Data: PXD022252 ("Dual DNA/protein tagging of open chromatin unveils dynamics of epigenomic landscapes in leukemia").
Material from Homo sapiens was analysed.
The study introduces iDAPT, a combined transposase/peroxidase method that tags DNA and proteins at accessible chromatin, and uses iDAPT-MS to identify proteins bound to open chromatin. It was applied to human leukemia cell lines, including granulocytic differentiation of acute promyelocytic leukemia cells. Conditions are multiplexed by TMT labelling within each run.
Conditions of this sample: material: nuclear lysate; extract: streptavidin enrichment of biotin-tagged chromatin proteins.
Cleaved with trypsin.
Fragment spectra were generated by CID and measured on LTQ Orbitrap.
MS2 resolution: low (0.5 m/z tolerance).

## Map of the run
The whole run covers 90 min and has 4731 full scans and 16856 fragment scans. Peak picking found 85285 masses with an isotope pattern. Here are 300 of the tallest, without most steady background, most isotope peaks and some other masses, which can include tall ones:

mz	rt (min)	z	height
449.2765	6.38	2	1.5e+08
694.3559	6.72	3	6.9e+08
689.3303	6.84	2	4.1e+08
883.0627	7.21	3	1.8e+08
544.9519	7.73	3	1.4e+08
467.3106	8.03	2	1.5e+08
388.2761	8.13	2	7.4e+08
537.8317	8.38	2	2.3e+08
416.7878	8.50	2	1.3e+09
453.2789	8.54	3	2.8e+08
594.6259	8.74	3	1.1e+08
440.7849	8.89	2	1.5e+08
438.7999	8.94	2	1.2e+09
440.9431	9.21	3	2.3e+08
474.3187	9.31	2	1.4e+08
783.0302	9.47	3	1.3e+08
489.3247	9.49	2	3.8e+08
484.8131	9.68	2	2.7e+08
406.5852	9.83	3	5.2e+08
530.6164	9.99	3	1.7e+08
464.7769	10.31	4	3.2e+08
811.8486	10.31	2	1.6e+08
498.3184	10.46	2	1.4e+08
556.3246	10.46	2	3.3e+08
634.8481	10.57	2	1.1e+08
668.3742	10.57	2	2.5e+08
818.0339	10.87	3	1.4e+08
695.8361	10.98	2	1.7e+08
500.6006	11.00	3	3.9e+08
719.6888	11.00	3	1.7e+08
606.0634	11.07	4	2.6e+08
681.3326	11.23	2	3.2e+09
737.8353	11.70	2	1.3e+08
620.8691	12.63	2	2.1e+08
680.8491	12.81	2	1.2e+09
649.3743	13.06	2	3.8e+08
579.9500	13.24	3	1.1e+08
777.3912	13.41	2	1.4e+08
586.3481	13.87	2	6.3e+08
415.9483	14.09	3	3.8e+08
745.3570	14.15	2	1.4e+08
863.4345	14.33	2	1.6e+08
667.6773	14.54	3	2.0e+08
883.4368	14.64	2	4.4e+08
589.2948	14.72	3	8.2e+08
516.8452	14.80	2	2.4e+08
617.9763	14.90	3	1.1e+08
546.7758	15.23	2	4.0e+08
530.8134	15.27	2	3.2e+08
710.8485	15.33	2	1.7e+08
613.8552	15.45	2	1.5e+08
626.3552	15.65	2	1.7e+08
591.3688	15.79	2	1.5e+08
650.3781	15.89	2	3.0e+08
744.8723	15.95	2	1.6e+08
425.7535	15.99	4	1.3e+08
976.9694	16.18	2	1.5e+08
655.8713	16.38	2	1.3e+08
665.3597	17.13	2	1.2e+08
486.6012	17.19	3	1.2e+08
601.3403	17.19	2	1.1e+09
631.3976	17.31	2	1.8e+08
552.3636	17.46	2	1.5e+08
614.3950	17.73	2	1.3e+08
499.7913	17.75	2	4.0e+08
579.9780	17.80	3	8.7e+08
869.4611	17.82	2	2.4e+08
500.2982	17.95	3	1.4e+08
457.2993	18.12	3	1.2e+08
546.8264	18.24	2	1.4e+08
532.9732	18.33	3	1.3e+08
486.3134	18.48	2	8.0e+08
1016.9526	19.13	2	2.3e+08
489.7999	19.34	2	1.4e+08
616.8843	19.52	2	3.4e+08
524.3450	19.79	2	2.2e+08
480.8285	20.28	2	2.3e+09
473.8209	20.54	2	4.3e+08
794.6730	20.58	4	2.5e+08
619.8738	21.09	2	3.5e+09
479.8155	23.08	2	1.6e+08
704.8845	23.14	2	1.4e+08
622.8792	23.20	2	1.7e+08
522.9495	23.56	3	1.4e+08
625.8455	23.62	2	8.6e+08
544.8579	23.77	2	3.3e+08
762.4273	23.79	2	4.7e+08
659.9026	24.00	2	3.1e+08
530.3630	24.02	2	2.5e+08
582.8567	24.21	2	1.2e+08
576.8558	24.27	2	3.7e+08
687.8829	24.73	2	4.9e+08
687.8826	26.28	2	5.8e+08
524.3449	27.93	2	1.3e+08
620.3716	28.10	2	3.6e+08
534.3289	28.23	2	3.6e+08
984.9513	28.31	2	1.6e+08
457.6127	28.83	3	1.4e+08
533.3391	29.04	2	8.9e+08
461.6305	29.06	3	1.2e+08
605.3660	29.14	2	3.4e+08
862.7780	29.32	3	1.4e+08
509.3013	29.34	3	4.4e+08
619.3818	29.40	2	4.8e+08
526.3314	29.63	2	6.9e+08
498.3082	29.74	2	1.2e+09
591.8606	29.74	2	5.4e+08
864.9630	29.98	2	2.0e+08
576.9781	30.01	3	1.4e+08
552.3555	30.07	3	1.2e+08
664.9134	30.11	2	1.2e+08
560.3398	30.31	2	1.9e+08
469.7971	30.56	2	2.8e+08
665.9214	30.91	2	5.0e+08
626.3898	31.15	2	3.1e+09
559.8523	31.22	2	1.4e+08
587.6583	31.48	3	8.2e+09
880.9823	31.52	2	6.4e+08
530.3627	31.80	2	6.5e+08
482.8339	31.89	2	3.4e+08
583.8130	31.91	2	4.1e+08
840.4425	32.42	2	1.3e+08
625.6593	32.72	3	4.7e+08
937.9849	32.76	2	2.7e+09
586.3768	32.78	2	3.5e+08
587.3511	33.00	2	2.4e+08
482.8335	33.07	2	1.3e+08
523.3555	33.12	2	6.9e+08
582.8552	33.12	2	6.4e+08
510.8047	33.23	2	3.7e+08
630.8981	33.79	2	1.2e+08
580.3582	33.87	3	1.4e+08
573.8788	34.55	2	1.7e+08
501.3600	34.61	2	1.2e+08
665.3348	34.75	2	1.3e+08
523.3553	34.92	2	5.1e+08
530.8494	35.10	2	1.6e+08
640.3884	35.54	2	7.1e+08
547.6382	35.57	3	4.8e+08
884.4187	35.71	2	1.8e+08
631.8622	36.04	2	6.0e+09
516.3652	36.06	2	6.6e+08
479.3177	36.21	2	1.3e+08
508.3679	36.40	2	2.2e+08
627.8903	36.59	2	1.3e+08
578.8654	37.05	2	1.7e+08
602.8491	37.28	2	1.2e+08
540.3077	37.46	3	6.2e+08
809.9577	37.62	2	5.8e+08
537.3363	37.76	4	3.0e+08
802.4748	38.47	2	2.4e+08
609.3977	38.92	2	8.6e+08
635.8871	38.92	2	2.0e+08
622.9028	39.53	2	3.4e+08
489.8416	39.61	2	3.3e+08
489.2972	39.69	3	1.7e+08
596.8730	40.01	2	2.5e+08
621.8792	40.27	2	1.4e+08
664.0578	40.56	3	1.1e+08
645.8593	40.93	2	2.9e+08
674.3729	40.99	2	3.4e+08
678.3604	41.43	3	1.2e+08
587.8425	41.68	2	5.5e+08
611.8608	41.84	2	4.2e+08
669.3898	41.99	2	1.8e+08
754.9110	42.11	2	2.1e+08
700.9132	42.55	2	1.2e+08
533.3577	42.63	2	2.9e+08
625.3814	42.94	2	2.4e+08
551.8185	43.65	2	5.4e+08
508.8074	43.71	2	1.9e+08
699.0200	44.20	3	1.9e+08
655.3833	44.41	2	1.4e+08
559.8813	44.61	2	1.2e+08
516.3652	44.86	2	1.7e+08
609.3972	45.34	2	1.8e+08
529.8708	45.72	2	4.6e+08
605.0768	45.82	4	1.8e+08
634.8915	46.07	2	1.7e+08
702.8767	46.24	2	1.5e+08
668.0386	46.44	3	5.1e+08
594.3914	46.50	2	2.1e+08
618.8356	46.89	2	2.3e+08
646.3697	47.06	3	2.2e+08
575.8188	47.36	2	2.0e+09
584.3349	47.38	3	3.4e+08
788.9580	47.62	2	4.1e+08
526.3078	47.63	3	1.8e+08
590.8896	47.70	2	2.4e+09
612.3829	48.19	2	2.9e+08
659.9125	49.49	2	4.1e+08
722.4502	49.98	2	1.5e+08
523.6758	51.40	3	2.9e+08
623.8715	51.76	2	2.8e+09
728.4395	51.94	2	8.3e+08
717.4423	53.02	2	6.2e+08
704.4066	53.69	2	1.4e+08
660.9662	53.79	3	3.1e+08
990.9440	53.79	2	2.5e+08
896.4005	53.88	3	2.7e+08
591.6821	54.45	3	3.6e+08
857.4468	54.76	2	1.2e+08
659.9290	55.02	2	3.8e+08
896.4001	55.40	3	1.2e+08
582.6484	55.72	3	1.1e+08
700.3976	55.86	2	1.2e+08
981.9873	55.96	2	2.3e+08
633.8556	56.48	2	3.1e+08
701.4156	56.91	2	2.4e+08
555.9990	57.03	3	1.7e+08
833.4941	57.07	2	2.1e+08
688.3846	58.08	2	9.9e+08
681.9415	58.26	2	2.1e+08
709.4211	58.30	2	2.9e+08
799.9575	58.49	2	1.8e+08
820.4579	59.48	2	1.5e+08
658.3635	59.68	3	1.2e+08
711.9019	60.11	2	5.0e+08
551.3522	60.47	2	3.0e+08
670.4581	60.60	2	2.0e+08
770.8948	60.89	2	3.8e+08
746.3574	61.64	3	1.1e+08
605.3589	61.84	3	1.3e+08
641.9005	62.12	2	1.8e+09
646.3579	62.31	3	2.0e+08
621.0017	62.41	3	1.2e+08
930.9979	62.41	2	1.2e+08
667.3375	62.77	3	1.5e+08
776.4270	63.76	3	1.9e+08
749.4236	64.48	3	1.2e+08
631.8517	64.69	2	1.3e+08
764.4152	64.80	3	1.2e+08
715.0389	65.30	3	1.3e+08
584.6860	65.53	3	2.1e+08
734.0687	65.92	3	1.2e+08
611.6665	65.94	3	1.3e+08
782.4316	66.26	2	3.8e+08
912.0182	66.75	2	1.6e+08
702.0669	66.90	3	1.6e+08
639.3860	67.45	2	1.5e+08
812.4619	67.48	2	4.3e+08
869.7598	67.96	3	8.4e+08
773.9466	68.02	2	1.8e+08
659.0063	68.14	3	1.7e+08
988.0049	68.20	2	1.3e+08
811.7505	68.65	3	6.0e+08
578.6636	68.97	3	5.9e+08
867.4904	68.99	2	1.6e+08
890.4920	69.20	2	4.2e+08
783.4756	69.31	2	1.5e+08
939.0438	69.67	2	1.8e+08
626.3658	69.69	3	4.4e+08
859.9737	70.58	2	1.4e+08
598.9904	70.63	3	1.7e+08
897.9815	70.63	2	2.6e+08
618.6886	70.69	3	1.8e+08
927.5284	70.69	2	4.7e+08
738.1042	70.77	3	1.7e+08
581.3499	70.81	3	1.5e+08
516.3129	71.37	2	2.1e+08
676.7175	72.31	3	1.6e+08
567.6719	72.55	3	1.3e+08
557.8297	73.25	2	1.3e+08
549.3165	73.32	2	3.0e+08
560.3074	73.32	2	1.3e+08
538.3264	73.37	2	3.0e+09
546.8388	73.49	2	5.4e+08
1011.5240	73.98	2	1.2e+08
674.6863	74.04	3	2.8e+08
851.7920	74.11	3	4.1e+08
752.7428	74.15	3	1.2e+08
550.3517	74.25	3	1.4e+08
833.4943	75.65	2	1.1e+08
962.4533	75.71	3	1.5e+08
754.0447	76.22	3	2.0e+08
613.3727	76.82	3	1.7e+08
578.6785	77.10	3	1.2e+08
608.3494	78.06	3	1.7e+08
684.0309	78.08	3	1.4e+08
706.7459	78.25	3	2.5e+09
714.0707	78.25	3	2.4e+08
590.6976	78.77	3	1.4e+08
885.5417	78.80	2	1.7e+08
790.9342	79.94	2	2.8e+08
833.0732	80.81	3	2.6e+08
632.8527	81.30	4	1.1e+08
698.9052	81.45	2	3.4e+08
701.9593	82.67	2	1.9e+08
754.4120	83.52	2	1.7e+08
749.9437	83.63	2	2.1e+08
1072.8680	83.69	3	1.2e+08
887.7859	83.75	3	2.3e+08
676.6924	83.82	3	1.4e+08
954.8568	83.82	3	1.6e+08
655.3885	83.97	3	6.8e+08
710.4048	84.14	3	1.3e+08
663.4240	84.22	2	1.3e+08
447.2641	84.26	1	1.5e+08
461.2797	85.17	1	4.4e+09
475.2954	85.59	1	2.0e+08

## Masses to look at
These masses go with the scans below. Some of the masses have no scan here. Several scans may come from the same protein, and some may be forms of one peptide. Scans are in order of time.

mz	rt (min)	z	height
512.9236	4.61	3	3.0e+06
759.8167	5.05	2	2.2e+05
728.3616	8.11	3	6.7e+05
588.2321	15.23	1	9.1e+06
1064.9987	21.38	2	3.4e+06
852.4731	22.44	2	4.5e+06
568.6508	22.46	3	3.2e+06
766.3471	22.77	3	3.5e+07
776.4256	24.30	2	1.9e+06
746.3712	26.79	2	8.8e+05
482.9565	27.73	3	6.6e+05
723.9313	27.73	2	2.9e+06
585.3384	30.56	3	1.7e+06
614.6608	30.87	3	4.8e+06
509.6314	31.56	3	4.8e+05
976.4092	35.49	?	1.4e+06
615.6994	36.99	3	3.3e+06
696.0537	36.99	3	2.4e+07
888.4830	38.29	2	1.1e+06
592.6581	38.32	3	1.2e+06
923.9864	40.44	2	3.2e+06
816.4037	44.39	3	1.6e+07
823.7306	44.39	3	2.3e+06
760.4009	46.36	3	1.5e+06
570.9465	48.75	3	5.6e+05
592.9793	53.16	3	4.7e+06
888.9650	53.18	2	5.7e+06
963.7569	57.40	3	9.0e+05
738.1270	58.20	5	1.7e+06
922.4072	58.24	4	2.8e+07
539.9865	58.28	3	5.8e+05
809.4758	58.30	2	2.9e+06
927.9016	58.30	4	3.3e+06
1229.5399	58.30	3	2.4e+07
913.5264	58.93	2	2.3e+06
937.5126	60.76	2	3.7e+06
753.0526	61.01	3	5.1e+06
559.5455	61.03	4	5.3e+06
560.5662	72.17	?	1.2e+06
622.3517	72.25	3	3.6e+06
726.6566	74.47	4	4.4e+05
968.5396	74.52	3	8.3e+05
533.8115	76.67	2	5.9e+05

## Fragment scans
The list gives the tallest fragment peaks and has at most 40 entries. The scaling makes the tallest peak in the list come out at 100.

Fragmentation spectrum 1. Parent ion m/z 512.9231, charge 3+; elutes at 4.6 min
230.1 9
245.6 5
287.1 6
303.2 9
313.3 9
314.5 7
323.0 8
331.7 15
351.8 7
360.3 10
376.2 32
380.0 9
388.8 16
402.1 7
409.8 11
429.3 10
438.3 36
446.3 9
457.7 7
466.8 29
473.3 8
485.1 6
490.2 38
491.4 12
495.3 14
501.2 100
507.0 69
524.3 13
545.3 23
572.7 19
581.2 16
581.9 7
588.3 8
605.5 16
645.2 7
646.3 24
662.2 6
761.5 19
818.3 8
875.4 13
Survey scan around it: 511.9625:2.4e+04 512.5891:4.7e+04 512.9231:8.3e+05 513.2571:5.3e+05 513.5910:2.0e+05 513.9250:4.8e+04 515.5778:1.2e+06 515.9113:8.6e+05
Candidate: [TMT6plex]-DEATDGGGDNK[TMT6plex]
Chance of being right: 99%
From: Chromodomain-helicase-DNA-binding protein 4 (CHD4, Q14839)
Fragment matches:
y2++	245.6
y3++	303.2
y4++	331.7
y5++	360.3
y1	376.2
y6++	388.8
b6++	409.8
b7-H2O++	429.3
b7++	438.3
y7++ or a2	446.3
b8-H2O++	457.7
b8++	466.8
y2-NH3	473.3
y2	490.2
y2 iso1	491.4
precursor-H2O+++	507.0
b9++	524.3
b3	545.3
b10++	581.2
y3	605.5
y4-NH3	645.2
b4	646.3
y4	662.2
b5	761.5
b6	818.3
b7	875.4

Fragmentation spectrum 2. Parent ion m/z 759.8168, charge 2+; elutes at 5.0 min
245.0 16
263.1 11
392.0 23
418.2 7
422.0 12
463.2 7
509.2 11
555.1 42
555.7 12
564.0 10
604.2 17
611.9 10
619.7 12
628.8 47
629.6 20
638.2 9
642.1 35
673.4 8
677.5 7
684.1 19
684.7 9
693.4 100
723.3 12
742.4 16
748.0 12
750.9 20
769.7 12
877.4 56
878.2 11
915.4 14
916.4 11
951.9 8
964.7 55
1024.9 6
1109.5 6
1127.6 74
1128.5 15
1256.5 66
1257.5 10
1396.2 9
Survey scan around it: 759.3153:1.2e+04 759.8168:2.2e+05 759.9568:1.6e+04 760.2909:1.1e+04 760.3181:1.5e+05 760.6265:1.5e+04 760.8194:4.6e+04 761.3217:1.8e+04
Candidate: [TMT6plex]-GSTEGSESYEED
Chance of being right: 99%
From: DNA replication licensing factor MCM6 (MCM6, Q14566)
Fragment matches:
y2-H2O	245.0
y2	263.1
y3	392.0
y4	555.1
b4	604.2
y5	642.1
precursor-H2O++	750.9
b7	877.4
y8	915.4
b9-H2O	1109.5
b9	1127.6
b9 iso1	1128.5
b10	1256.5
b10 iso1	1257.5

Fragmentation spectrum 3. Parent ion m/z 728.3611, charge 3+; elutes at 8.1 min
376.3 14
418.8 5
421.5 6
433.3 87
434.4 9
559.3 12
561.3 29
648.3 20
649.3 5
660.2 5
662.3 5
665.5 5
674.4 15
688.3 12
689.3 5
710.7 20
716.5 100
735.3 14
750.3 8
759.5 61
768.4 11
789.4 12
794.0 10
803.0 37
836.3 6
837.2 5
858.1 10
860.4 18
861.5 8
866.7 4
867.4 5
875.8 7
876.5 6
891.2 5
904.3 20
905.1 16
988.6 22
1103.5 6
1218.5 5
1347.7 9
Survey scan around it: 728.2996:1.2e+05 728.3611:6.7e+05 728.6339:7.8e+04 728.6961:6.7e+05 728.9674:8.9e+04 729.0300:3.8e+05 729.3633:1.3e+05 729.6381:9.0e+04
Candidate: [TMT6plex]-ETVETAQDDETSSQGK[TMT6plex]
Chance of being right: 99%
From: Dedicator of cytokinesis protein 11 (DOCK11, Q5JSL3)
Fragment matches:
y1	376.3
y6++	418.8
y2	433.3
y2 iso1	434.4
b3	559.3
y3	561.3
y4	648.3
y4 iso1	649.3
y10++	662.3
b10-H2O++	665.5
b10++	674.4
b4	688.3
b4 iso1	689.3
y5	735.3
b12-H2O++	759.5
b12++	768.4
b5	789.4
b13-H2O++	803.0
b6	860.4
b6 iso1	861.5
b14++	875.8
b15++	904.3
b7	988.6
b8	1103.5
b9	1218.5
b10	1347.7

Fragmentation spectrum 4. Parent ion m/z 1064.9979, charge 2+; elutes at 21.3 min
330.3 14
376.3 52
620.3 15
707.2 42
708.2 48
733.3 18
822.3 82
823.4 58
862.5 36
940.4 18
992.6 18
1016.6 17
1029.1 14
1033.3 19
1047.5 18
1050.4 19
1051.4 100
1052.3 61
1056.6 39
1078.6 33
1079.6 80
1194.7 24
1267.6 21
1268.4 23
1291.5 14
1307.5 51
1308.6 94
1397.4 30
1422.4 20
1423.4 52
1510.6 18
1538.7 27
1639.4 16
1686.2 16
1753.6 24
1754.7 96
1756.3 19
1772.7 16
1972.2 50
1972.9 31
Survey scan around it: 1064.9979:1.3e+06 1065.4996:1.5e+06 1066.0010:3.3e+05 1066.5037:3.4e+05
Candidate: [TMT6plex]-QSFDDNDSEELEDK[TMT6plex]
Chance of being right: 99%
From: Eukaryotic translation initiation factor 5B (EIF5B, O60841)
Fragment matches:
a1	330.3
y1	376.3
y3	620.3
b4	707.2
y4	733.3
b5	822.3
y5	862.5
b7-H2O	1033.3
b7	1051.4
b7 iso1	1052.3
y7	1078.6
b9	1267.6
y9	1307.5
y10	1422.4
b13	1753.6

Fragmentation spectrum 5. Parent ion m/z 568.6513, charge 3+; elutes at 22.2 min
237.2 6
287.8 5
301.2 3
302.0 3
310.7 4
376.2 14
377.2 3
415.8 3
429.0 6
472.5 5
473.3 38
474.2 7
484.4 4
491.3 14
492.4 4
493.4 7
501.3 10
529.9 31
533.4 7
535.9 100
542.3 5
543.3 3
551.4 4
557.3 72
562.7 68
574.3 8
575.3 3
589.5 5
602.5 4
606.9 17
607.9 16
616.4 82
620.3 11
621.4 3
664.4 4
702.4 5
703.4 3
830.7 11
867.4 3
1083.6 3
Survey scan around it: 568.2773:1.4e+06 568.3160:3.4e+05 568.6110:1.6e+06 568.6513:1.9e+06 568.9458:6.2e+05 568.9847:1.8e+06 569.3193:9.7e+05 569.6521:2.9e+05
Candidate: [TMT6plex]-EVMLQNGETPK[TMT6plex]
Chance of being right: 99%
From: Chromodomain-helicase-DNA-binding protein 4 (CHD4, Q14839)
Fragment matches:
y2++	237.2
y3++	287.8
y1	376.2
y1 iso1	377.2
b5++	415.8
y2	473.3
y2 iso1	474.2
b7++	501.3
precursor-H2O+++	562.7
y3	574.3
y3 iso1	575.3
b9++	616.4
y10-H2O++	664.4
b4	702.4

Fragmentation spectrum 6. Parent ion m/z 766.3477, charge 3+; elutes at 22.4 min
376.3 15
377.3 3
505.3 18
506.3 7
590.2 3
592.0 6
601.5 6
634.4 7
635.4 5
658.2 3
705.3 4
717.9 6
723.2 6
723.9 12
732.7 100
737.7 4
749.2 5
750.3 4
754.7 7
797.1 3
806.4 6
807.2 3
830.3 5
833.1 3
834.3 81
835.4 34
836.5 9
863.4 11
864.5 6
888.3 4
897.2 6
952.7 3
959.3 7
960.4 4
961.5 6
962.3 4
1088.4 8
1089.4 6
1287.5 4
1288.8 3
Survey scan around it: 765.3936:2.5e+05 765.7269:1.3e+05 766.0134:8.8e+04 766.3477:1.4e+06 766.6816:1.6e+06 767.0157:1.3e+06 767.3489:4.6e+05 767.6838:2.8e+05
Candidate: [TMT6plex]-NDMDEPPSGDFGGDEEK[TMT6plex]
Chance of being right: 99%
From: Chromodomain-helicase-DNA-binding protein 4 (CHD4, Q14839)
Fragment matches:
y1	376.3
y1 iso1	377.3
y2	505.3
y2 iso1	506.3
b3	590.2
y9++	592.0
y3	634.4
b4	705.3
b11++	717.9
y12++	732.7
y5	806.4
y5 iso1	807.2
b5	834.3
b5 iso1	835.4
y6	863.4
y6 iso1	864.5
b16++	961.5
b10	1287.5

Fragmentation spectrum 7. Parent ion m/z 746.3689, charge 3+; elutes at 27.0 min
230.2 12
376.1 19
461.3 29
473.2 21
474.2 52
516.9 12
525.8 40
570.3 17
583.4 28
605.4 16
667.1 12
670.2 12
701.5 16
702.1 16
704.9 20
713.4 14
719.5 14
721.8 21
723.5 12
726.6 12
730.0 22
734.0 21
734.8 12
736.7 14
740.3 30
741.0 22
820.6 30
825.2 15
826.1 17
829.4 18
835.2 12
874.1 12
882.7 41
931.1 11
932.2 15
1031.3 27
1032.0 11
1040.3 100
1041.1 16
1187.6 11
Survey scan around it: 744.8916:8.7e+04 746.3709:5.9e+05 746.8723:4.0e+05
Candidate: [TMT6plex]-EDILENEDEQNSPPK[TMT6plex] with a sodium ion in place of a proton (+21.982 Da); the site is not settled
Chance of being right: 90%
From: Sister chromatid cohesion protein PDS5 homolog B (PDS5B, Q9NTI5)
Fragment matches:
y1	376.1
y2	473.2
b2	474.2
y7++	525.8
y3	570.3
y8++	583.4
b9++	670.2
y10++	704.9
b10++	734.0
precursor-H2O+++	740.3
y12++	826.1
b5	829.4
b13++ or y13++	882.7
y14-H2O++ or b14++	931.1
b8	1187.6

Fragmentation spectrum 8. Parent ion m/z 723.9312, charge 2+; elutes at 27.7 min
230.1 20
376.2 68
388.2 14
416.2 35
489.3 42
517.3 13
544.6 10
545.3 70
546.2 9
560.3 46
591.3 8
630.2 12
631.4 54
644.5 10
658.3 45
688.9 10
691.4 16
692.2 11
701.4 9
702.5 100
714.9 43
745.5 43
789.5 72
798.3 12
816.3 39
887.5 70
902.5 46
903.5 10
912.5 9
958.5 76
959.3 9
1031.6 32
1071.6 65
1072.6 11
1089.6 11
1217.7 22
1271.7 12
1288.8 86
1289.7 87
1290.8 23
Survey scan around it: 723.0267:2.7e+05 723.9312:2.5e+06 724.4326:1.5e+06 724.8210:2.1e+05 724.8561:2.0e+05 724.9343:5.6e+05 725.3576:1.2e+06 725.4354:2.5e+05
Candidate: [TMT6plex]-GEELSAAAIK[TMT6plex]
Chance of being right: 99%
From: Low density lipoprotein receptor adapter protein 1 (LDLRAP1, Q5SW96)
Fragment matches:
y1	376.2
a2	388.2
b2	416.2
y2	489.3
a3	517.3
b3	545.3
b3 iso1	546.2
y3	560.3
y4	631.4
b4	658.3
y5	702.5
precursor-H2O++	714.9
b5	745.5
y6	789.5
b6-H2O	798.3
b6	816.3
b7	887.5
y7	902.5
y7 iso1	903.5
b8	958.5
b8 iso1	959.3
y8	1031.6
b9	1071.6
b9 iso1	1072.6

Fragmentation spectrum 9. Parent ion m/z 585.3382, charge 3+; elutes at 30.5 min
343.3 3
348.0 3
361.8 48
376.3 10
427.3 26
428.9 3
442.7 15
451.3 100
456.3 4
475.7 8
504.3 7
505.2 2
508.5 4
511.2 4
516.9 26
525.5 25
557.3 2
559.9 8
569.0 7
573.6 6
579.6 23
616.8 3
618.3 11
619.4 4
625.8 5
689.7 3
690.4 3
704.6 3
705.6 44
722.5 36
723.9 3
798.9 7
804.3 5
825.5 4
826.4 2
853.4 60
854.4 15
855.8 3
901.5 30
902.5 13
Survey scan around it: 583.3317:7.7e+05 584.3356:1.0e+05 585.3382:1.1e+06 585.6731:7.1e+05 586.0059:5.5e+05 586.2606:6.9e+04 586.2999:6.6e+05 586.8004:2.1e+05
Candidate: [TMT6plex]-ILEHMPVSNQK[TMT6plex]
Chance of being right: 99%
From: Probable ATP-dependent RNA helicase DDX23 (DDX23, Q9BUQ8)
Fragment matches:
b1	343.3
b4++	361.8
y1	376.3
b5++	427.3
y6-NH3++ or y6-H2O++	442.7
y6++	451.3
b2	456.3
b6++	475.7
y2	504.3
y2 iso1	505.2
y7++	516.9
b7++	525.5
a3	557.3
precursor-H2O+++	579.6
y3	618.3
y3 iso1	619.4
b9++	625.8
b4	722.5
b5	853.4
b5 iso1	854.4
y6	901.5
y6 iso1	902.5

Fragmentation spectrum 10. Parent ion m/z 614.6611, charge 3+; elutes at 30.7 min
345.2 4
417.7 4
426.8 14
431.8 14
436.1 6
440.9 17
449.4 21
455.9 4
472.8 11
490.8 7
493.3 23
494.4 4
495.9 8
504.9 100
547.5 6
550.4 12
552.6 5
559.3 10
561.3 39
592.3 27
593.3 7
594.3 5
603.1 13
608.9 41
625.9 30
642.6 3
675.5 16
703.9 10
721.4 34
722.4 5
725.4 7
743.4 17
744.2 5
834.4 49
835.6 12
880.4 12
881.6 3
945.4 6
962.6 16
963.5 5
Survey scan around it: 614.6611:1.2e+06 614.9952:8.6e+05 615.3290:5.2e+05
Candidate: [TMT6plex]-DLTPSHQLEVGGGFR
Chance of being right: 99%
From: Inactive histone-lysine N-methyltransferase 2E (KMT2E, Q8IZD2)
Fragment matches:
b1	345.2
y8++	417.7
y4	436.1
b6++	440.9
y9-H2O++	472.8
y5	493.3
y5 iso1	494.4
b7-H2O++	495.9
b7++	504.9
y10++	550.4
b3	559.3
b8++	561.3
y6	592.3
y6 iso1	593.3
precursor-H2O+++	608.9
b9++	625.9
y12++	642.6
b10++	675.5
b11++	703.9
y7	721.4
y7 iso1	722.4
b5-H2O	725.4
b5	743.4
b5 iso1	744.2
y8 or b14++	834.4
b6	880.4
b6 iso1	881.6
y9-NH3	945.4
y9	962.6
y9 iso1	963.5

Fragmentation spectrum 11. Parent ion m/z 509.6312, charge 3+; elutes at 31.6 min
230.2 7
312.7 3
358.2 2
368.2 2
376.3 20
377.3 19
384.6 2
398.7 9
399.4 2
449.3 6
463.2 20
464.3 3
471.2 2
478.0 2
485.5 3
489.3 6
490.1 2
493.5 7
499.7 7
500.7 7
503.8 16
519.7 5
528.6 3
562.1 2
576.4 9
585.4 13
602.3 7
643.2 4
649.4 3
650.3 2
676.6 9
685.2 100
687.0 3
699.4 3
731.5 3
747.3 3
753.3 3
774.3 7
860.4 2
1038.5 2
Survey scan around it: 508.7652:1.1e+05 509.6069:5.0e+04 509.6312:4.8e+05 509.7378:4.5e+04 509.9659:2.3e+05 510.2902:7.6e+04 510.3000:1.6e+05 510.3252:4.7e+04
Candidate: [TMT6plex]-GAISSEEIIK[TMT6plex] with a sodium ion in place of a proton (+21.982 Da); the site is not settled
Chance of being right: 90%
From: Mediator of RNA polymerase II transcription subunit 4 (MED4, Q9NPJ6)
Fragment matches:
y1	376.3
b7++	463.2
b3	471.2
y2	489.3
y2 iso1	490.1
precursor-H2O+++	503.8
b9++ or y8-H2O++	576.4
y8++ or y3-NH3	585.4
y3	602.3
y4	753.3
b6	774.3
b8	1038.5

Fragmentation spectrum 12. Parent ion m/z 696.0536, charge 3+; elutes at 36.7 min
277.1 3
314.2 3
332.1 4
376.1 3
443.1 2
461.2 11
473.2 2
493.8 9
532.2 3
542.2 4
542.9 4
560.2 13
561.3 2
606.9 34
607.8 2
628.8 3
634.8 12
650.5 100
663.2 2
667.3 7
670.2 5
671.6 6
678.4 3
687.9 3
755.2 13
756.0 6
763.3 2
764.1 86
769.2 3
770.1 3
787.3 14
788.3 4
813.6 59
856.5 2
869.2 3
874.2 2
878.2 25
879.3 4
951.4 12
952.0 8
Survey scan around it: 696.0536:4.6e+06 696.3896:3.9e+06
Candidate: SPFEVQVSPEAGVQK[TMT6plex]VR
Chance of being right: 99%
From: Filamin-C (FLNC, Q14315)
Fragment matches:
b3-H2O	314.2
b3	332.1
b4-H2O	443.1
b4	461.2
y7++	493.8
b5	560.2
b5 iso1	561.3
y9++	606.9
y15+++	634.8
y10++	650.5
y12-H2O++	755.2
y12++	764.1
b7	787.3
b7 iso1	788.3
y13++	813.6
y14++	878.2
y15++	951.4

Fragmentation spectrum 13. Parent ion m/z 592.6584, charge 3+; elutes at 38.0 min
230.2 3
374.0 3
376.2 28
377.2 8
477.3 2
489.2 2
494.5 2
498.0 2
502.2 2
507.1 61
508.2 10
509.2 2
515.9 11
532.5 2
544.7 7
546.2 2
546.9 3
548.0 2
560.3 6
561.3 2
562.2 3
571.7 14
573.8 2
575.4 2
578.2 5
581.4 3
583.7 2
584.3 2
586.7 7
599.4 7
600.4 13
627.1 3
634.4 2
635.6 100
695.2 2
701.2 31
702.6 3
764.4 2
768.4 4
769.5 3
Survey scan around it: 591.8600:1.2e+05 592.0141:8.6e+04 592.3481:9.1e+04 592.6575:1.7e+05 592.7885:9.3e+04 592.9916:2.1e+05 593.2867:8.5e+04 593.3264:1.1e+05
Candidate: [TMT6plex]-ITPNIDEEGAMK[TMT6plex]
Chance of being right: 99%
From: Dedicator of cytokinesis protein 11 (DOCK11, Q5JSL3)
Fragment matches:
y1	376.2
y1 iso1	377.2
b7++ or y2	507.1
y3-H2O	560.3
b8-H2O++	562.2
b8++	571.7
y3	578.2
b10++	635.6
b11++	701.2
b5	768.4

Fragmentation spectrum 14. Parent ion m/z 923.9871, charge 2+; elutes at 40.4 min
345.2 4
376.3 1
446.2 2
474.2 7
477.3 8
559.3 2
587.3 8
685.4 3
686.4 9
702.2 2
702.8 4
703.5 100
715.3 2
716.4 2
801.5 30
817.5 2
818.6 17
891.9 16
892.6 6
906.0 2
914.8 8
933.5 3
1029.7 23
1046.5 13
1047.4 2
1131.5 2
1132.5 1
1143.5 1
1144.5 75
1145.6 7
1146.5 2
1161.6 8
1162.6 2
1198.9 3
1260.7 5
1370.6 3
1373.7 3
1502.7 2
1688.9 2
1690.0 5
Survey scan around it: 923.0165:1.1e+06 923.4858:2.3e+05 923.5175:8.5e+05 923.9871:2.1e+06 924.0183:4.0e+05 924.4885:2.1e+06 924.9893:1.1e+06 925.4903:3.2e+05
Candidate: [TMT6plex]-DEIVDIDDPETK[TMT6plex]
Chance of being right: 99%
From: Transient receptor potential cation channel subfamily M member 7 (TRPM7, Q96QT4)
Fragment matches:
b1	345.2
y1	376.3
a2	446.2
b2	474.2
y2	477.3
a3	559.3
b3	587.3
y4-H2O	685.4
b4	686.4
y4	703.5
b5	801.5
y5	818.6
precursor-H2O++	914.8
y6	933.5
b7	1029.7
y7	1046.5
y7 iso1	1047.4
y8-H2O	1143.5
b8	1144.5
b8 iso1	1145.6
y8	1161.6
y8 iso1	1162.6
y9	1260.7
b10	1370.6
y10	1373.7
y11	1502.7

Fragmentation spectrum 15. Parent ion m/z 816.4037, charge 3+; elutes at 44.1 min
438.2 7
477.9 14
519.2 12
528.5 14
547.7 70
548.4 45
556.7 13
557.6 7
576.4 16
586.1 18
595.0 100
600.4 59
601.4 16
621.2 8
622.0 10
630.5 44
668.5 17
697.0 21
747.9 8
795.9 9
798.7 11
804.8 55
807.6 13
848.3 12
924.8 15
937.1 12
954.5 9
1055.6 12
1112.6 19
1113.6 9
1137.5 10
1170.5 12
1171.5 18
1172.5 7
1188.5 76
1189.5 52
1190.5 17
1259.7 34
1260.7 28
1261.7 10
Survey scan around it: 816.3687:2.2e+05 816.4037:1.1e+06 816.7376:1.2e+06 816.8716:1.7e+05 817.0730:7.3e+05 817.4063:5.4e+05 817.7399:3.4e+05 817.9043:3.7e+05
Candidate: [TMT6plex]-GSLIPEGATGFPDQGNTGENTR
Chance of being right: 90%
From: Dedicator of cytokinesis protein 11 (DOCK11, Q5JSL3)
Fragment matches:
b8++	477.9
y4	519.2
b9++	528.5
y5	576.4
y11++	595.0
b4	600.4
b4 iso1	601.4
b11++	630.5
y12++	668.5
y13++	697.0
y8	848.3
y18++	924.8
b8	954.5
b9	1055.6
b10	1112.6
b10 iso1	1113.6
b21++	1137.5
y11-H2O	1170.5
y11-NH3	1171.5
y11-NH3 iso1	1172.5
y11	1188.5
y11 iso1	1189.5
b11	1259.7
b11 iso1	1260.7

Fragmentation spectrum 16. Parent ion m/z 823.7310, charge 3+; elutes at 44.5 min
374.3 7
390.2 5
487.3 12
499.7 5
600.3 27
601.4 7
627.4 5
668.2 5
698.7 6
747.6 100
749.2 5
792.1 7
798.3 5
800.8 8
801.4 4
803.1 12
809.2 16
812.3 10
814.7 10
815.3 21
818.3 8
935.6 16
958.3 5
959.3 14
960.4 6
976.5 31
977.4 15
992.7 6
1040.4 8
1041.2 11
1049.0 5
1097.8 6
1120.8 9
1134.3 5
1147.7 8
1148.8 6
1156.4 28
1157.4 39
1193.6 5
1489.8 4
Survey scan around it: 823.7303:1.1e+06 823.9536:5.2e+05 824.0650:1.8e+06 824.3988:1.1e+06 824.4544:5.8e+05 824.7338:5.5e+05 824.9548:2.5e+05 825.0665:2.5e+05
Candidate: [TMT6plex]-GSLIPEGATGFPDQGNTGENTR + a sodium ion in place of a proton (+21.982 Da) (site open)
Chance of being right: 40%
From: Dedicator of cytokinesis protein 11 (DOCK11, Q5JSL3), if the peptide is right
Fragment matches:
b2	374.3
y3	390.2
b3	487.3
b4	600.3
b4 iso1	601.4
y12++	668.2
b13++ or y14++	747.6
y18++	935.6
y9-H2O	958.3
y9-NH3	959.3
y9-NH3 iso1	960.4
y9 or b8	976.5
b19++	1040.4
b20++	1097.8

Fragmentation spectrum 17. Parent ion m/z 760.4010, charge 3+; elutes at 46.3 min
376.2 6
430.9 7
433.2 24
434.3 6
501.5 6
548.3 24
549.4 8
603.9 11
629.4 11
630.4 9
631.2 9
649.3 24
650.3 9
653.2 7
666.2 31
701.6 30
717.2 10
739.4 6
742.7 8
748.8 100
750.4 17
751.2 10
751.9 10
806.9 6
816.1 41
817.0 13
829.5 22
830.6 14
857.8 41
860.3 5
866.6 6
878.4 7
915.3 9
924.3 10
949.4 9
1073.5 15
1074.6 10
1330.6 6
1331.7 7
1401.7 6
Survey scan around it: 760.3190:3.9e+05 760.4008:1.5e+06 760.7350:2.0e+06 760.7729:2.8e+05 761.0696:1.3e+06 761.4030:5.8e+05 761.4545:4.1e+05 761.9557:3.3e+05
Candidate: [TMT6plex]-SALQSIN[Deamidated]EWAAQTTDGK[TMT6plex]
Chance of being right: 90%
Could also be: [TMT6plex]-SALQ[Deamidated]SINEWAAQTTDGK[TMT6plex] (5%)
From: Serpin H1 (SERPINH1, P50454)
Fragment matches (best match):
y1	376.2
y2	433.2
y2 iso1	434.3
y3	548.3
y3 iso1	549.4
y9++	603.9
b4	629.4
y4	649.3
y4 iso1	650.3
b10++	666.2
b11++	701.6
y5	750.4
y5 iso1	751.2
b13-H2O++	806.9
b13++	816.1
b6	829.5
b6 iso1	830.6
b14-H2O++	857.8
y6-H2O	860.3
b14++	866.6
y6	878.4
b15++	924.3
y7	949.4
b8	1073.5
b8 iso1	1074.6
b10	1330.6
b11	1401.7

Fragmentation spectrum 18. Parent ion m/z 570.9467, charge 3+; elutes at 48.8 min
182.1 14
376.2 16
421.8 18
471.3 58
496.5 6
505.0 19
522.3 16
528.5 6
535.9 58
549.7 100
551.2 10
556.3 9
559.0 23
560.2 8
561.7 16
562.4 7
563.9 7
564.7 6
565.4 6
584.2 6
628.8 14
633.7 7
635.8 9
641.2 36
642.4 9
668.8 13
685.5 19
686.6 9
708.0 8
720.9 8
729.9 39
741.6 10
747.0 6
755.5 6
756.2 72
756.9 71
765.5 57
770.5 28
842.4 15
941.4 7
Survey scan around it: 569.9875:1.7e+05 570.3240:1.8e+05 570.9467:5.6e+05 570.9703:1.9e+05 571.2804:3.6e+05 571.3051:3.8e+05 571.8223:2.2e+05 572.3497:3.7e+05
Candidate: [TMT6plex]-VEAAEIVEGEDSAY
Chance of being right: 90%
From: Filamin-C (FLNC, Q14315)
Fragment matches:
y1	182.1
b6++	421.8
b7++	471.3
b8++	535.9
y5	584.2
b10++	628.8
y6	641.2
y6 iso1	642.4
b12-H2O++	720.9
b12++	729.9
b13++	765.5
y7	770.5
b6	842.4
b7	941.4

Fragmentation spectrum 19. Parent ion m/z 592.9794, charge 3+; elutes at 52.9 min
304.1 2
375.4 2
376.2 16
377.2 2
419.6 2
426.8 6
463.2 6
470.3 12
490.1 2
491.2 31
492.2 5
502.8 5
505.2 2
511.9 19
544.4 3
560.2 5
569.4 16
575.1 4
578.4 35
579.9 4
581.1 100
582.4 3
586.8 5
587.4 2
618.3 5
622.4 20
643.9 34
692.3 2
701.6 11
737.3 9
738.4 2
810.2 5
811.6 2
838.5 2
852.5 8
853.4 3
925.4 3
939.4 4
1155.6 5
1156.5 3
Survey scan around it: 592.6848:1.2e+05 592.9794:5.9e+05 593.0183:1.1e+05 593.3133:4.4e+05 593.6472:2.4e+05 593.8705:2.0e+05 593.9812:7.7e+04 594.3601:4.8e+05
Candidate: [TMT6plex]-LFQYASTDMDK[TMT6plex]
Chance of being right: 99%
From: Myocyte-specific enhancer factor 2C (MEF2C, Q06413) (or a close relative)
Fragment matches:
y1	376.2
y1 iso1	377.2
b5++	426.8
y6++	463.2
b6++	470.3
y2	491.2
y2 iso1	492.2
b7-H2O++	511.9
b8-H2O++	569.4
b8++	578.4
b3	618.3
y3	622.4
b9++	643.9
b10-H2O++	692.3
b10++	701.6
y4	737.3
y4 iso1	738.4
y5	838.5
b5	852.5
b5 iso1	853.4
y6	925.4
b6	939.4
b8	1155.6
b8 iso1	1156.5

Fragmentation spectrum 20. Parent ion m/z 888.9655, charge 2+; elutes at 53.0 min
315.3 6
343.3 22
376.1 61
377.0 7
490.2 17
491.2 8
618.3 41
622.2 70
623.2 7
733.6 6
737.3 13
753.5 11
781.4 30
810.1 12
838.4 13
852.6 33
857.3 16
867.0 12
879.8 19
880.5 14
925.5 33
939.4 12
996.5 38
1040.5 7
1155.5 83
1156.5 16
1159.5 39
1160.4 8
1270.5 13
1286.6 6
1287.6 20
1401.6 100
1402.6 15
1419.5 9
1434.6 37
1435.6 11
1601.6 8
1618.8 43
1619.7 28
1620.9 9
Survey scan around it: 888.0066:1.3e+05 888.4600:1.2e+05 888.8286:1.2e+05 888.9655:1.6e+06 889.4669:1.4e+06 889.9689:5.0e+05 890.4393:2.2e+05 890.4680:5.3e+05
Same neutral mass as scan 19, at another charge and at about the same time. Shared peaks include that scan's b5, b6, b8, y1, y3, y4, y5 and y6.
Candidate: [TMT6plex]-LFQYASTDMDK[TMT6plex]
Chance of being right: 99%
From: Myocyte-specific enhancer factor 2C (MEF2C, Q06413) (or a close relative)
Fragment matches:
a1	315.3
b1	343.3
y1	376.1
y1 iso1	377.0
b2	490.2
b3	618.3
y3	622.2
y3 iso1	623.2
y4	737.3
a4	753.5
b4	781.4
y5	838.4
b5	852.6
precursor-H2O++	879.8
y6	925.5
b6	939.4
y7	996.5
b7	1040.5
b8	1155.5
b8 iso1	1156.5
y8	1159.5
y8 iso1	1160.4
y9-NH3	1270.5
b9	1286.6
y9	1287.6
b10	1401.6
b10 iso1	1402.6
y10	1434.6
y10 iso1	1435.6

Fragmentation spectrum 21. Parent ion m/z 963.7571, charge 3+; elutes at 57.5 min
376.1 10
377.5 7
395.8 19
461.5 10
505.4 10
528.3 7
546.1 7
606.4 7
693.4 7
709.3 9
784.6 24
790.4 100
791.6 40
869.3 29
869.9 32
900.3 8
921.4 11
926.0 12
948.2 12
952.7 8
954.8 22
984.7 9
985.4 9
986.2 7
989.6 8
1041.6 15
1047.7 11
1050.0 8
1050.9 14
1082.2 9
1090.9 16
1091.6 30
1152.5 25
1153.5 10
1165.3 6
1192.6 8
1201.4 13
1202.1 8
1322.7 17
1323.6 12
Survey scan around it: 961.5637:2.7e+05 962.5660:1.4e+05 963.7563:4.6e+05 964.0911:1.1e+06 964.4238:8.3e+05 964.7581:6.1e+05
Candidate: [Acetyl]-MNNSGYSDAGLGLGDETDEMPSTEK[TMT6plex]
Chance of being right: 99%
From: Filamin-C (FLNC, Q14315)
Fragment matches:
y1	376.1
y5++	395.8
y6++	461.5
y2	505.4
b5-H2O	528.3
b5	546.1
y3	606.4
y4	693.4
b6	709.3
y12++	784.6
y5	790.4
y14++	869.9
y6	921.4
y15++	926.0
y16++	954.8
b19++	985.4
b20-H2O++	1041.6
y18++	1047.7
y19-H2O++	1082.2
y19++	1090.9
b11	1152.5
b11 iso1	1153.5
y8	1165.3
y21++	1201.4
b13	1322.7
b13 iso1	1323.6

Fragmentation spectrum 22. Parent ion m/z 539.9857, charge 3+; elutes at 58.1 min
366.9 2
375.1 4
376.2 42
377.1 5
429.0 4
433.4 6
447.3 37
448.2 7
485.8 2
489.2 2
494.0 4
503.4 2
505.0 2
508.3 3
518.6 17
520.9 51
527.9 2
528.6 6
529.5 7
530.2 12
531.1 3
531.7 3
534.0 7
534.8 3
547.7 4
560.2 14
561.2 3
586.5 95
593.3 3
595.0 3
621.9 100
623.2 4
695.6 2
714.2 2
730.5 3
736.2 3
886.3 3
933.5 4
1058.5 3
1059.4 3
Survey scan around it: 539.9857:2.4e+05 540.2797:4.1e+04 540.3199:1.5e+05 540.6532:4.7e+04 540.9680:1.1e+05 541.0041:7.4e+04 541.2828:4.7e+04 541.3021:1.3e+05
Candidate: [TMT6plex]-AIDEDLTALAK[TMT6plex]
Chance of being right: 98%
From: TRAF2 and NCK-interacting protein kinase (TNIK, Q9UKE5)
Fragment matches:
y5++	366.9
y1	376.2
y1 iso1	377.1
y2	447.3
y2 iso1	448.2
b8-H2O++	520.9
b8++	530.2
y3	560.2
y3 iso1	561.2
b9++	586.5
b10++	621.9
b6	886.3
b8	1058.5

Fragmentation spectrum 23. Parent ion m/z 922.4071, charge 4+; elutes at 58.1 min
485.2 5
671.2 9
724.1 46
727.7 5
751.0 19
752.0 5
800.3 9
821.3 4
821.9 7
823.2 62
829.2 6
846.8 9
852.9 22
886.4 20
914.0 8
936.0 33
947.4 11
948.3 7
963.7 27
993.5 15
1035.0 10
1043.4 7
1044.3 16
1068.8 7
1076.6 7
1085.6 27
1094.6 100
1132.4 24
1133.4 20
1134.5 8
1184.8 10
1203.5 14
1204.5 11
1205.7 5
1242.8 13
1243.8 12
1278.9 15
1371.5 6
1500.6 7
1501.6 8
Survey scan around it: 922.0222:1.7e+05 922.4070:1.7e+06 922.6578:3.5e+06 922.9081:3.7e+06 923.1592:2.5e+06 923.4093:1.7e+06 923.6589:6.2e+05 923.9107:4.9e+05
Candidate: [TMT6plex]-TEDSIRDYEDGMEVDTTPTVAGQFEDADVDH
Chance of being right: 90%
From: Methylosome subunit pICln (CLNS1A, P54105)
Fragment matches:
y4	485.2
y6	671.2
y14++	751.0
y7	800.3
b12++	821.3
b13++	886.4
y8	947.4
y8 iso1	948.3
b16++	1043.4
y29+++	1076.6
y10	1132.4
y10 iso1	1133.4
y11	1203.5
y11 iso1	1204.5
b20++	1242.8
y14	1500.6
y14 iso1	1501.6

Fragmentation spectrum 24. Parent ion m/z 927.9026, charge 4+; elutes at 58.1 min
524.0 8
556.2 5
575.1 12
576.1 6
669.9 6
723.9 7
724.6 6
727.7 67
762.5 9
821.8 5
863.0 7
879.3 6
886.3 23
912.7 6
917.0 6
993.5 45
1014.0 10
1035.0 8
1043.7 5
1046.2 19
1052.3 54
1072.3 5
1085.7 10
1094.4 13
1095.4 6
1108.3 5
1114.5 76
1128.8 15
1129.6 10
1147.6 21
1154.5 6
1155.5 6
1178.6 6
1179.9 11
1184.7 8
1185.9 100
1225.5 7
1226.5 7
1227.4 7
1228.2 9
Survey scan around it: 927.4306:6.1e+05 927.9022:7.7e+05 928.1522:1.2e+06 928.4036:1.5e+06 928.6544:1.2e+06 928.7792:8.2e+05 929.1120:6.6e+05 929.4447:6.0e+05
Candidate: [TMT6plex]-TEDSIRDYEDGMEVDTTPTVAGQFEDADVDH with a sodium ion in place of a proton (+21.982 Da); the site is not settled
Chance of being right: 40%
From: Methylosome subunit pICln (CLNS1A, P54105), if the peptide is right
Fragment matches:
y5	556.2
b3	575.1
b3 iso1	576.1
b9++	669.9
b10++	727.7
y16++	863.0
b13++	886.3
b7	1046.2
b17++	1094.4
y21++	1128.8
y10	1154.5
y22++	1185.9
y11	1225.5

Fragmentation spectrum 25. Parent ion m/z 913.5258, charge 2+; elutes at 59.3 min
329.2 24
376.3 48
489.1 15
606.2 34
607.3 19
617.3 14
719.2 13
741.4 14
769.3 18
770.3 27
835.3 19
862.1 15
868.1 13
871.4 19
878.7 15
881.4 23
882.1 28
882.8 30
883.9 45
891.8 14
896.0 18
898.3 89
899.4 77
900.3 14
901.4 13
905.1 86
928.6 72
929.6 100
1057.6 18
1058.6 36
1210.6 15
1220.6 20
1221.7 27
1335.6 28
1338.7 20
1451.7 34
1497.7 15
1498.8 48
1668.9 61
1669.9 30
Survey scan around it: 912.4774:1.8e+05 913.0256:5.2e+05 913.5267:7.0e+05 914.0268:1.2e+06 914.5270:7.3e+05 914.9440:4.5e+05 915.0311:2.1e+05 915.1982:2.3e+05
Candidate: [TMT6plex]-VYNYEPLTQLK[TMT6plex]
Chance of being right: 99%
From: DNA helicase MCM8 (MCM8, Q9UJA3)
Fragment matches:
b1	329.2
y1	376.3
y2	489.1
b3	606.2
y3	617.3
a4	741.4
b4	769.3
b5-NH3	881.4
b5	898.3
y6	928.6
y7	1057.6
y8	1220.6
y10	1497.7

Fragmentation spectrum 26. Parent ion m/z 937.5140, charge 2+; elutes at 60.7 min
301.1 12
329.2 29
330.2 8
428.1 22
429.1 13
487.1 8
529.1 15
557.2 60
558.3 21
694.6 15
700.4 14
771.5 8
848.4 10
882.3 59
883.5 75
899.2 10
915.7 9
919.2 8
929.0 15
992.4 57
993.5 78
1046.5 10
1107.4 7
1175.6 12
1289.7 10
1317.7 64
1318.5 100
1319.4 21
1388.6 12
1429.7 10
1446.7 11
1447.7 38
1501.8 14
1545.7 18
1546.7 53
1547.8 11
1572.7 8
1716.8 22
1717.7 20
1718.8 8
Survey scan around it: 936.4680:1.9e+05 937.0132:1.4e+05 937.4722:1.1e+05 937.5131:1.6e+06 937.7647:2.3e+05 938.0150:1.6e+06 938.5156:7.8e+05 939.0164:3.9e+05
Candidate: [TMT6plex]-VVEPLDYENVIAQR
Chance of being right: 99%
From: Dedicator of cytokinesis protein 11 (DOCK11, Q5JSL3)
Fragment matches:
a1	301.1
b1	329.2
b2	428.1
y4	487.1
a3	529.1
b3	557.2
b3 iso1	558.3
y6	700.4
b6	882.3
y8	992.4
y9	1107.4
y11	1317.7
y12-NH3	1429.7
y12	1446.7
y13	1545.7

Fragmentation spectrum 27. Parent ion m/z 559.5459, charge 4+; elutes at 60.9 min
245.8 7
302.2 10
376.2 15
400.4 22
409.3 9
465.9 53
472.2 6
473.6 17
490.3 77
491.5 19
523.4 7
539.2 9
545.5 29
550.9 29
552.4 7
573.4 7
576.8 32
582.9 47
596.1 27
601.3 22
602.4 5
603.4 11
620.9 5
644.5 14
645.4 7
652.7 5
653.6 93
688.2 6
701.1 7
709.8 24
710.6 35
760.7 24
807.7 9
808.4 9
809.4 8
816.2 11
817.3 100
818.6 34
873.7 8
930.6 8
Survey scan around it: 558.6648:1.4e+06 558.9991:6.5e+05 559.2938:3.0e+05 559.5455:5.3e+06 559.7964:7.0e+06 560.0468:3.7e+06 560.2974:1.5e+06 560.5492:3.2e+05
Candidate: [TMT6plex]-EIESEIDSEEELINK[TMT6plex]
Chance of being right: 99%
From: DNA replication licensing factor MCM6 (MCM6, Q14566)
Fragment matches:
y2++	245.8
y3++	302.2
y1	376.2
b5++	409.3
b6++	465.9
y2	490.3
y2 iso1	491.5
b7++	523.4
y7++	552.4
a3	573.4
y8++	596.1
b3	601.3
b3 iso1	602.4
y3	603.4
y9-H2O++	644.5
y9++	653.6
b4	688.2
y10-H2O++	701.1
y10++	709.8
b11++	760.7
b12++ or b5	817.3

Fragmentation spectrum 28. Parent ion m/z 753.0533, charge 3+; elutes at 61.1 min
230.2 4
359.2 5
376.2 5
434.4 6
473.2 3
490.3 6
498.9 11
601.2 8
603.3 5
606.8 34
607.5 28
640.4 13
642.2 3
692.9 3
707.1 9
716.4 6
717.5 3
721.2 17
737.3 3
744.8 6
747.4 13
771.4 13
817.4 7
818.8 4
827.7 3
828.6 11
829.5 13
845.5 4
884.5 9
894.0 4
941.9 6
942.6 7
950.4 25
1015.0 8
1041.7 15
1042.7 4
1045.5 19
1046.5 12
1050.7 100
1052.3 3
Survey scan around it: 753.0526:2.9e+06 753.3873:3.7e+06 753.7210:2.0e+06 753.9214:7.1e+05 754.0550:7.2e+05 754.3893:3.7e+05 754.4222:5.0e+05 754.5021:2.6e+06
Compared with scan 27, this peptide measures about 21.98 Da heavier. The peaks in common include scan 27's b3, y1, y2 and y3. Shifted by that mass, divided by the ion's charge: scan 27's b11++ to 771.4, y8++ to 606.8, y10++ to 721.2.
Candidate: [TMT6plex]-EIESEIDSEEELINK[TMT6plex], carrying a sodium ion in place of a proton (+21.982 Da) at an undetermined site
Chance of being right: 90%
From: DNA replication licensing factor MCM6 (MCM6, Q14566)
Fragment matches:
b1	359.2
y1	376.2
y2-NH3	473.2
y2	490.3
b3	601.2
y3	603.3
y8++	606.8
b9++	642.2
b10++	707.1
y4	716.4
y4 iso1	717.5
y10++	721.2
b11++	771.4
b5	817.4
b12-H2O++	818.8
y5	845.5
b13++ or y13-H2O++	884.5
y14++	950.4
b7	1045.5
b7 iso1	1046.5

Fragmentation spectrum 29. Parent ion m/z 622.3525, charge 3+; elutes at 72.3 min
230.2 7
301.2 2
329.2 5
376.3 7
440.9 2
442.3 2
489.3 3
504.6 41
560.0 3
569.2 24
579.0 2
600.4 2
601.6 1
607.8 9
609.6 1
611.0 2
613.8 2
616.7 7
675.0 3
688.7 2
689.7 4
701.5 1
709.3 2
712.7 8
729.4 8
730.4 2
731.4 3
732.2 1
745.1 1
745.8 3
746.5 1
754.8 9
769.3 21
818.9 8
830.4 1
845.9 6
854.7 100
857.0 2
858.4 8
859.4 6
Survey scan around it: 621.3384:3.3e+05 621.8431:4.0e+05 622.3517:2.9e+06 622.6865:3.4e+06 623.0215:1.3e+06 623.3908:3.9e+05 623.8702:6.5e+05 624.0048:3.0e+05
Candidate: not identified

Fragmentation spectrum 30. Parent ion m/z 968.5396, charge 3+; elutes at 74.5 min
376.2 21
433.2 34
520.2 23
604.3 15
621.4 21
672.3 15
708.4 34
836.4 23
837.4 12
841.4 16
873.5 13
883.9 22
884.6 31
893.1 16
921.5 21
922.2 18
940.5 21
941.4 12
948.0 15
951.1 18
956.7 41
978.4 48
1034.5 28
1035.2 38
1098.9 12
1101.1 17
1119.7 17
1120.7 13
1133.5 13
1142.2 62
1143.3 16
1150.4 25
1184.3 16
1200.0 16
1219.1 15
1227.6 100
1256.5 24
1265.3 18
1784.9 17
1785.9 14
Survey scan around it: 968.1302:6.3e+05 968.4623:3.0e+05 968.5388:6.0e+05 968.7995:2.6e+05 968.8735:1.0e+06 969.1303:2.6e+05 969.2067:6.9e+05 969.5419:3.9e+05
Candidate: [TMT6plex]-PSGSLGIVSNNSVETIGLLQSTSGK[TMT6plex]
Chance of being right: 90%
From: Zinc finger protein 281 (ZNF281, Q9Y2X9)
Fragment matches:
y1	376.2
y2	433.2
y3	520.2
y4-NH3	604.3
y4	621.4
b12++	672.3
y5	708.4
y6	836.4
y6 iso1	837.4
b7	841.4
y15-NH3++ or y15-H2O++	873.5
b16-H2O++	883.9
b16++	893.1
b17++	921.5
b8	940.5
b8 iso1	941.4
b18++	978.4
b19++	1034.5
b20++	1098.9
y9	1119.7
y9 iso1	1120.7
b21++	1142.2
a11 or b23-H2O++	1227.6
b16	1784.9
b16 iso1	1785.9

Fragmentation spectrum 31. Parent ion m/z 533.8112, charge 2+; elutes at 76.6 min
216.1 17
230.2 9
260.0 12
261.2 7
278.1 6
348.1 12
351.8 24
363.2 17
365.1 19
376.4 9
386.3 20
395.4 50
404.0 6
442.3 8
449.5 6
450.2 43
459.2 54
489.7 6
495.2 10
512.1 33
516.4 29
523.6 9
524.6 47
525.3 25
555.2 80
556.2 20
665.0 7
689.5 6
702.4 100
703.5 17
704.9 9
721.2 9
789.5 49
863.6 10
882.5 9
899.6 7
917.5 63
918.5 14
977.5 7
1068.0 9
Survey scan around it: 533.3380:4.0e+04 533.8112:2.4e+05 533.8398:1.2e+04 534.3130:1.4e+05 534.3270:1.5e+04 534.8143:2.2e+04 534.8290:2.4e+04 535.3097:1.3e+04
Candidate: [TMT6plex]-VLIFSQM
Chance of being right: 95%
From: Chromodomain-helicase-DNA-binding protein 4 (CHD4, Q14839) (or a close relative)
Fragment matches:
y2-H2O	260.0
y2	278.1
y3-NH3	348.1
y3	365.1
b2	442.3
y4-NH3	495.2
y4	512.1
precursor-H2O++	524.6
b3	555.2
b3 iso1	556.2
b4	702.4
b4 iso1	703.5
y6-NH3	721.2
b5	789.5
b6-H2O	899.6
b6	917.5
b6 iso1	918.5

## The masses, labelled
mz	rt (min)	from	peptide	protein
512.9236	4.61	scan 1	[TMT6plex]-DEATDGGGDNK[TMT6plex]	CHD4
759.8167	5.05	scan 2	[TMT6plex]-GSTEGSESYEED	MCM6
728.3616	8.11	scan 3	[TMT6plex]-ETVETAQDDETSSQGK[TMT6plex]	DOCK11
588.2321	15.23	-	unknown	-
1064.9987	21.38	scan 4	[TMT6plex]-QSFDDNDSEELEDK[TMT6plex]	EIF5B
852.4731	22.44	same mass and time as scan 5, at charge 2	[TMT6plex]-EVMLQNGETPK[TMT6plex]	CHD4
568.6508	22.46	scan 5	[TMT6plex]-EVMLQNGETPK[TMT6plex]	CHD4
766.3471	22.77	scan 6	[TMT6plex]-NDMDEPPSGDFGGDEEK[TMT6plex]	CHD4
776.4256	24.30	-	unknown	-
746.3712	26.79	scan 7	[TMT6plex]-EDILENEDEQNSPPK[TMT6plex] with a sodium ion in place of a proton (+21.982 Da); the site is not settled	PDS5B
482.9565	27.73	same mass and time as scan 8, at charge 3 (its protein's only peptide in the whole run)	[TMT6plex]-GEELSAAAIK[TMT6plex]	LDLRAP1 (rests on one peptide)
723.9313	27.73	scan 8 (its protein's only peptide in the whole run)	[TMT6plex]-GEELSAAAIK[TMT6plex]	LDLRAP1 (rests on one peptide)
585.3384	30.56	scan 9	[TMT6plex]-ILEHMPVSNQK[TMT6plex]	DDX23
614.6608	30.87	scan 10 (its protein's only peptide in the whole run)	[TMT6plex]-DLTPSHQLEVGGGFR	KMT2E (rests on one peptide)
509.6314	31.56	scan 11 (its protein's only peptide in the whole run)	[TMT6plex]-GAISSEEIIK[TMT6plex] with a sodium ion in place of a proton (+21.982 Da) (unlocalised)	MED4 (rests on one peptide)
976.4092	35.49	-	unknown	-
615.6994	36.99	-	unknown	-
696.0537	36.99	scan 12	SPFEVQVSPEAGVQK[TMT6plex]VR	FLNC
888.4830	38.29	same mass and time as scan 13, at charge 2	[TMT6plex]-ITPNIDEEGAMK[TMT6plex]	DOCK11
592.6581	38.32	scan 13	[TMT6plex]-ITPNIDEEGAMK[TMT6plex]	DOCK11
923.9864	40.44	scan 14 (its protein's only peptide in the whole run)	[TMT6plex]-DEIVDIDDPETK[TMT6plex]	TRPM7 (rests on one peptide)
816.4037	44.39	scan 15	[TMT6plex]-GSLIPEGATGFPDQGNTGENTR	DOCK11
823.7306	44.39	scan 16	[TMT6plex]-GSLIPEGATGFPDQGNTGENTR plus a sodium ion in place of a proton (+21.982 Da), site not determined (only a guess)	DOCK11, if the peptide is right
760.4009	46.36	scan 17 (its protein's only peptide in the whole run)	[TMT6plex]-SALQSIN[Deamidated]EWAAQTTDGK[TMT6plex] (site uncertain)	SERPINH1 (rests on one peptide)
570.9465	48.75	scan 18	[TMT6plex]-VEAAEIVEGEDSAY	FLNC
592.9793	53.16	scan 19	[TMT6plex]-LFQYASTDMDK[TMT6plex]	MEF2C (or a close relative)
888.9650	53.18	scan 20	[TMT6plex]-LFQYASTDMDK[TMT6plex]	MEF2C (or a close relative)
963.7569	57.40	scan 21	[Acetyl]-MNNSGYSDAGLGLGDETDEMPSTEK[TMT6plex]	FLNC
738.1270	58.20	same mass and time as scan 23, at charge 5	[TMT6plex]-TEDSIRDYEDGMEVDTTPTVAGQFEDADVDH	CLNS1A
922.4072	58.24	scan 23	[TMT6plex]-TEDSIRDYEDGMEVDTTPTVAGQFEDADVDH	CLNS1A
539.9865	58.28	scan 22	[TMT6plex]-AIDEDLTALAK[TMT6plex]	TNIK
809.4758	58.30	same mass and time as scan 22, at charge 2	[TMT6plex]-AIDEDLTALAK[TMT6plex]	TNIK
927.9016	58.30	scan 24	[TMT6plex]-TEDSIRDYEDGMEVDTTPTVAGQFEDADVDH plus a sodium ion in place of a proton (+21.982 Da), site not determined (only a guess)	CLNS1A, if the peptide is right
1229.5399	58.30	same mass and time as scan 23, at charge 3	[TMT6plex]-TEDSIRDYEDGMEVDTTPTVAGQFEDADVDH	CLNS1A
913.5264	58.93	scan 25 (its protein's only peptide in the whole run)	[TMT6plex]-VYNYEPLTQLK[TMT6plex]	MCM8 (rests on one peptide)
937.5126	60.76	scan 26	[TMT6plex]-VVEPLDYENVIAQR	DOCK11
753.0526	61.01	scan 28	[TMT6plex]-EIESEIDSEEELINK[TMT6plex] + a sodium ion in place of a proton (+21.982 Da) (site open)	MCM6
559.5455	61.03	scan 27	[TMT6plex]-EIESEIDSEEELINK[TMT6plex]	MCM6
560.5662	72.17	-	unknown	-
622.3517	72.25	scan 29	unknown	-
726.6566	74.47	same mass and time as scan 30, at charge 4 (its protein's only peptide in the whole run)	[TMT6plex]-PSGSLGIVSNNSVETIGLLQSTSGK[TMT6plex]	ZNF281 (rests on one peptide)
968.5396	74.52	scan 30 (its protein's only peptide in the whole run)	[TMT6plex]-PSGSLGIVSNNSVETIGLLQSTSGK[TMT6plex]	ZNF281 (rests on one peptide)
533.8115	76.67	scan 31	[TMT6plex]-VLIFSQM	CHD4 (or a close relative)

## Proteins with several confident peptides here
- Scans 1, 5, 6 and 31: 4 peptides of Chromodomain-helicase-DNA-binding protein 4 (CHD4, Q14839). These scans cover residues 578-594, 1069-1075, 1229-1239 and 1671-1681 of its 1912 residues. 1 of the peptides could also come from a close relative.
- Scans 2, 27 and 28: 2 peptides of DNA replication licensing factor MCM6 (MCM6, Q14566). These scans cover residues 755-769 and 797-808 of its 821 residues.
- Scans 3, 13, 15 and 26: 4 peptides of Dedicator of cytokinesis protein 11 (DOCK11, Q5JSL3). These scans cover residues 39-52, 284-299, 1239-1260 and 1669-1680 of its 2073 residues. Scan 16 may belong here too.
- Scans 12, 18 and 21: 3 peptides of Filamin-C (FLNC, Q14315). These scans cover residues 2-26, 559-575 and 2261-2274 of its 2725 residues.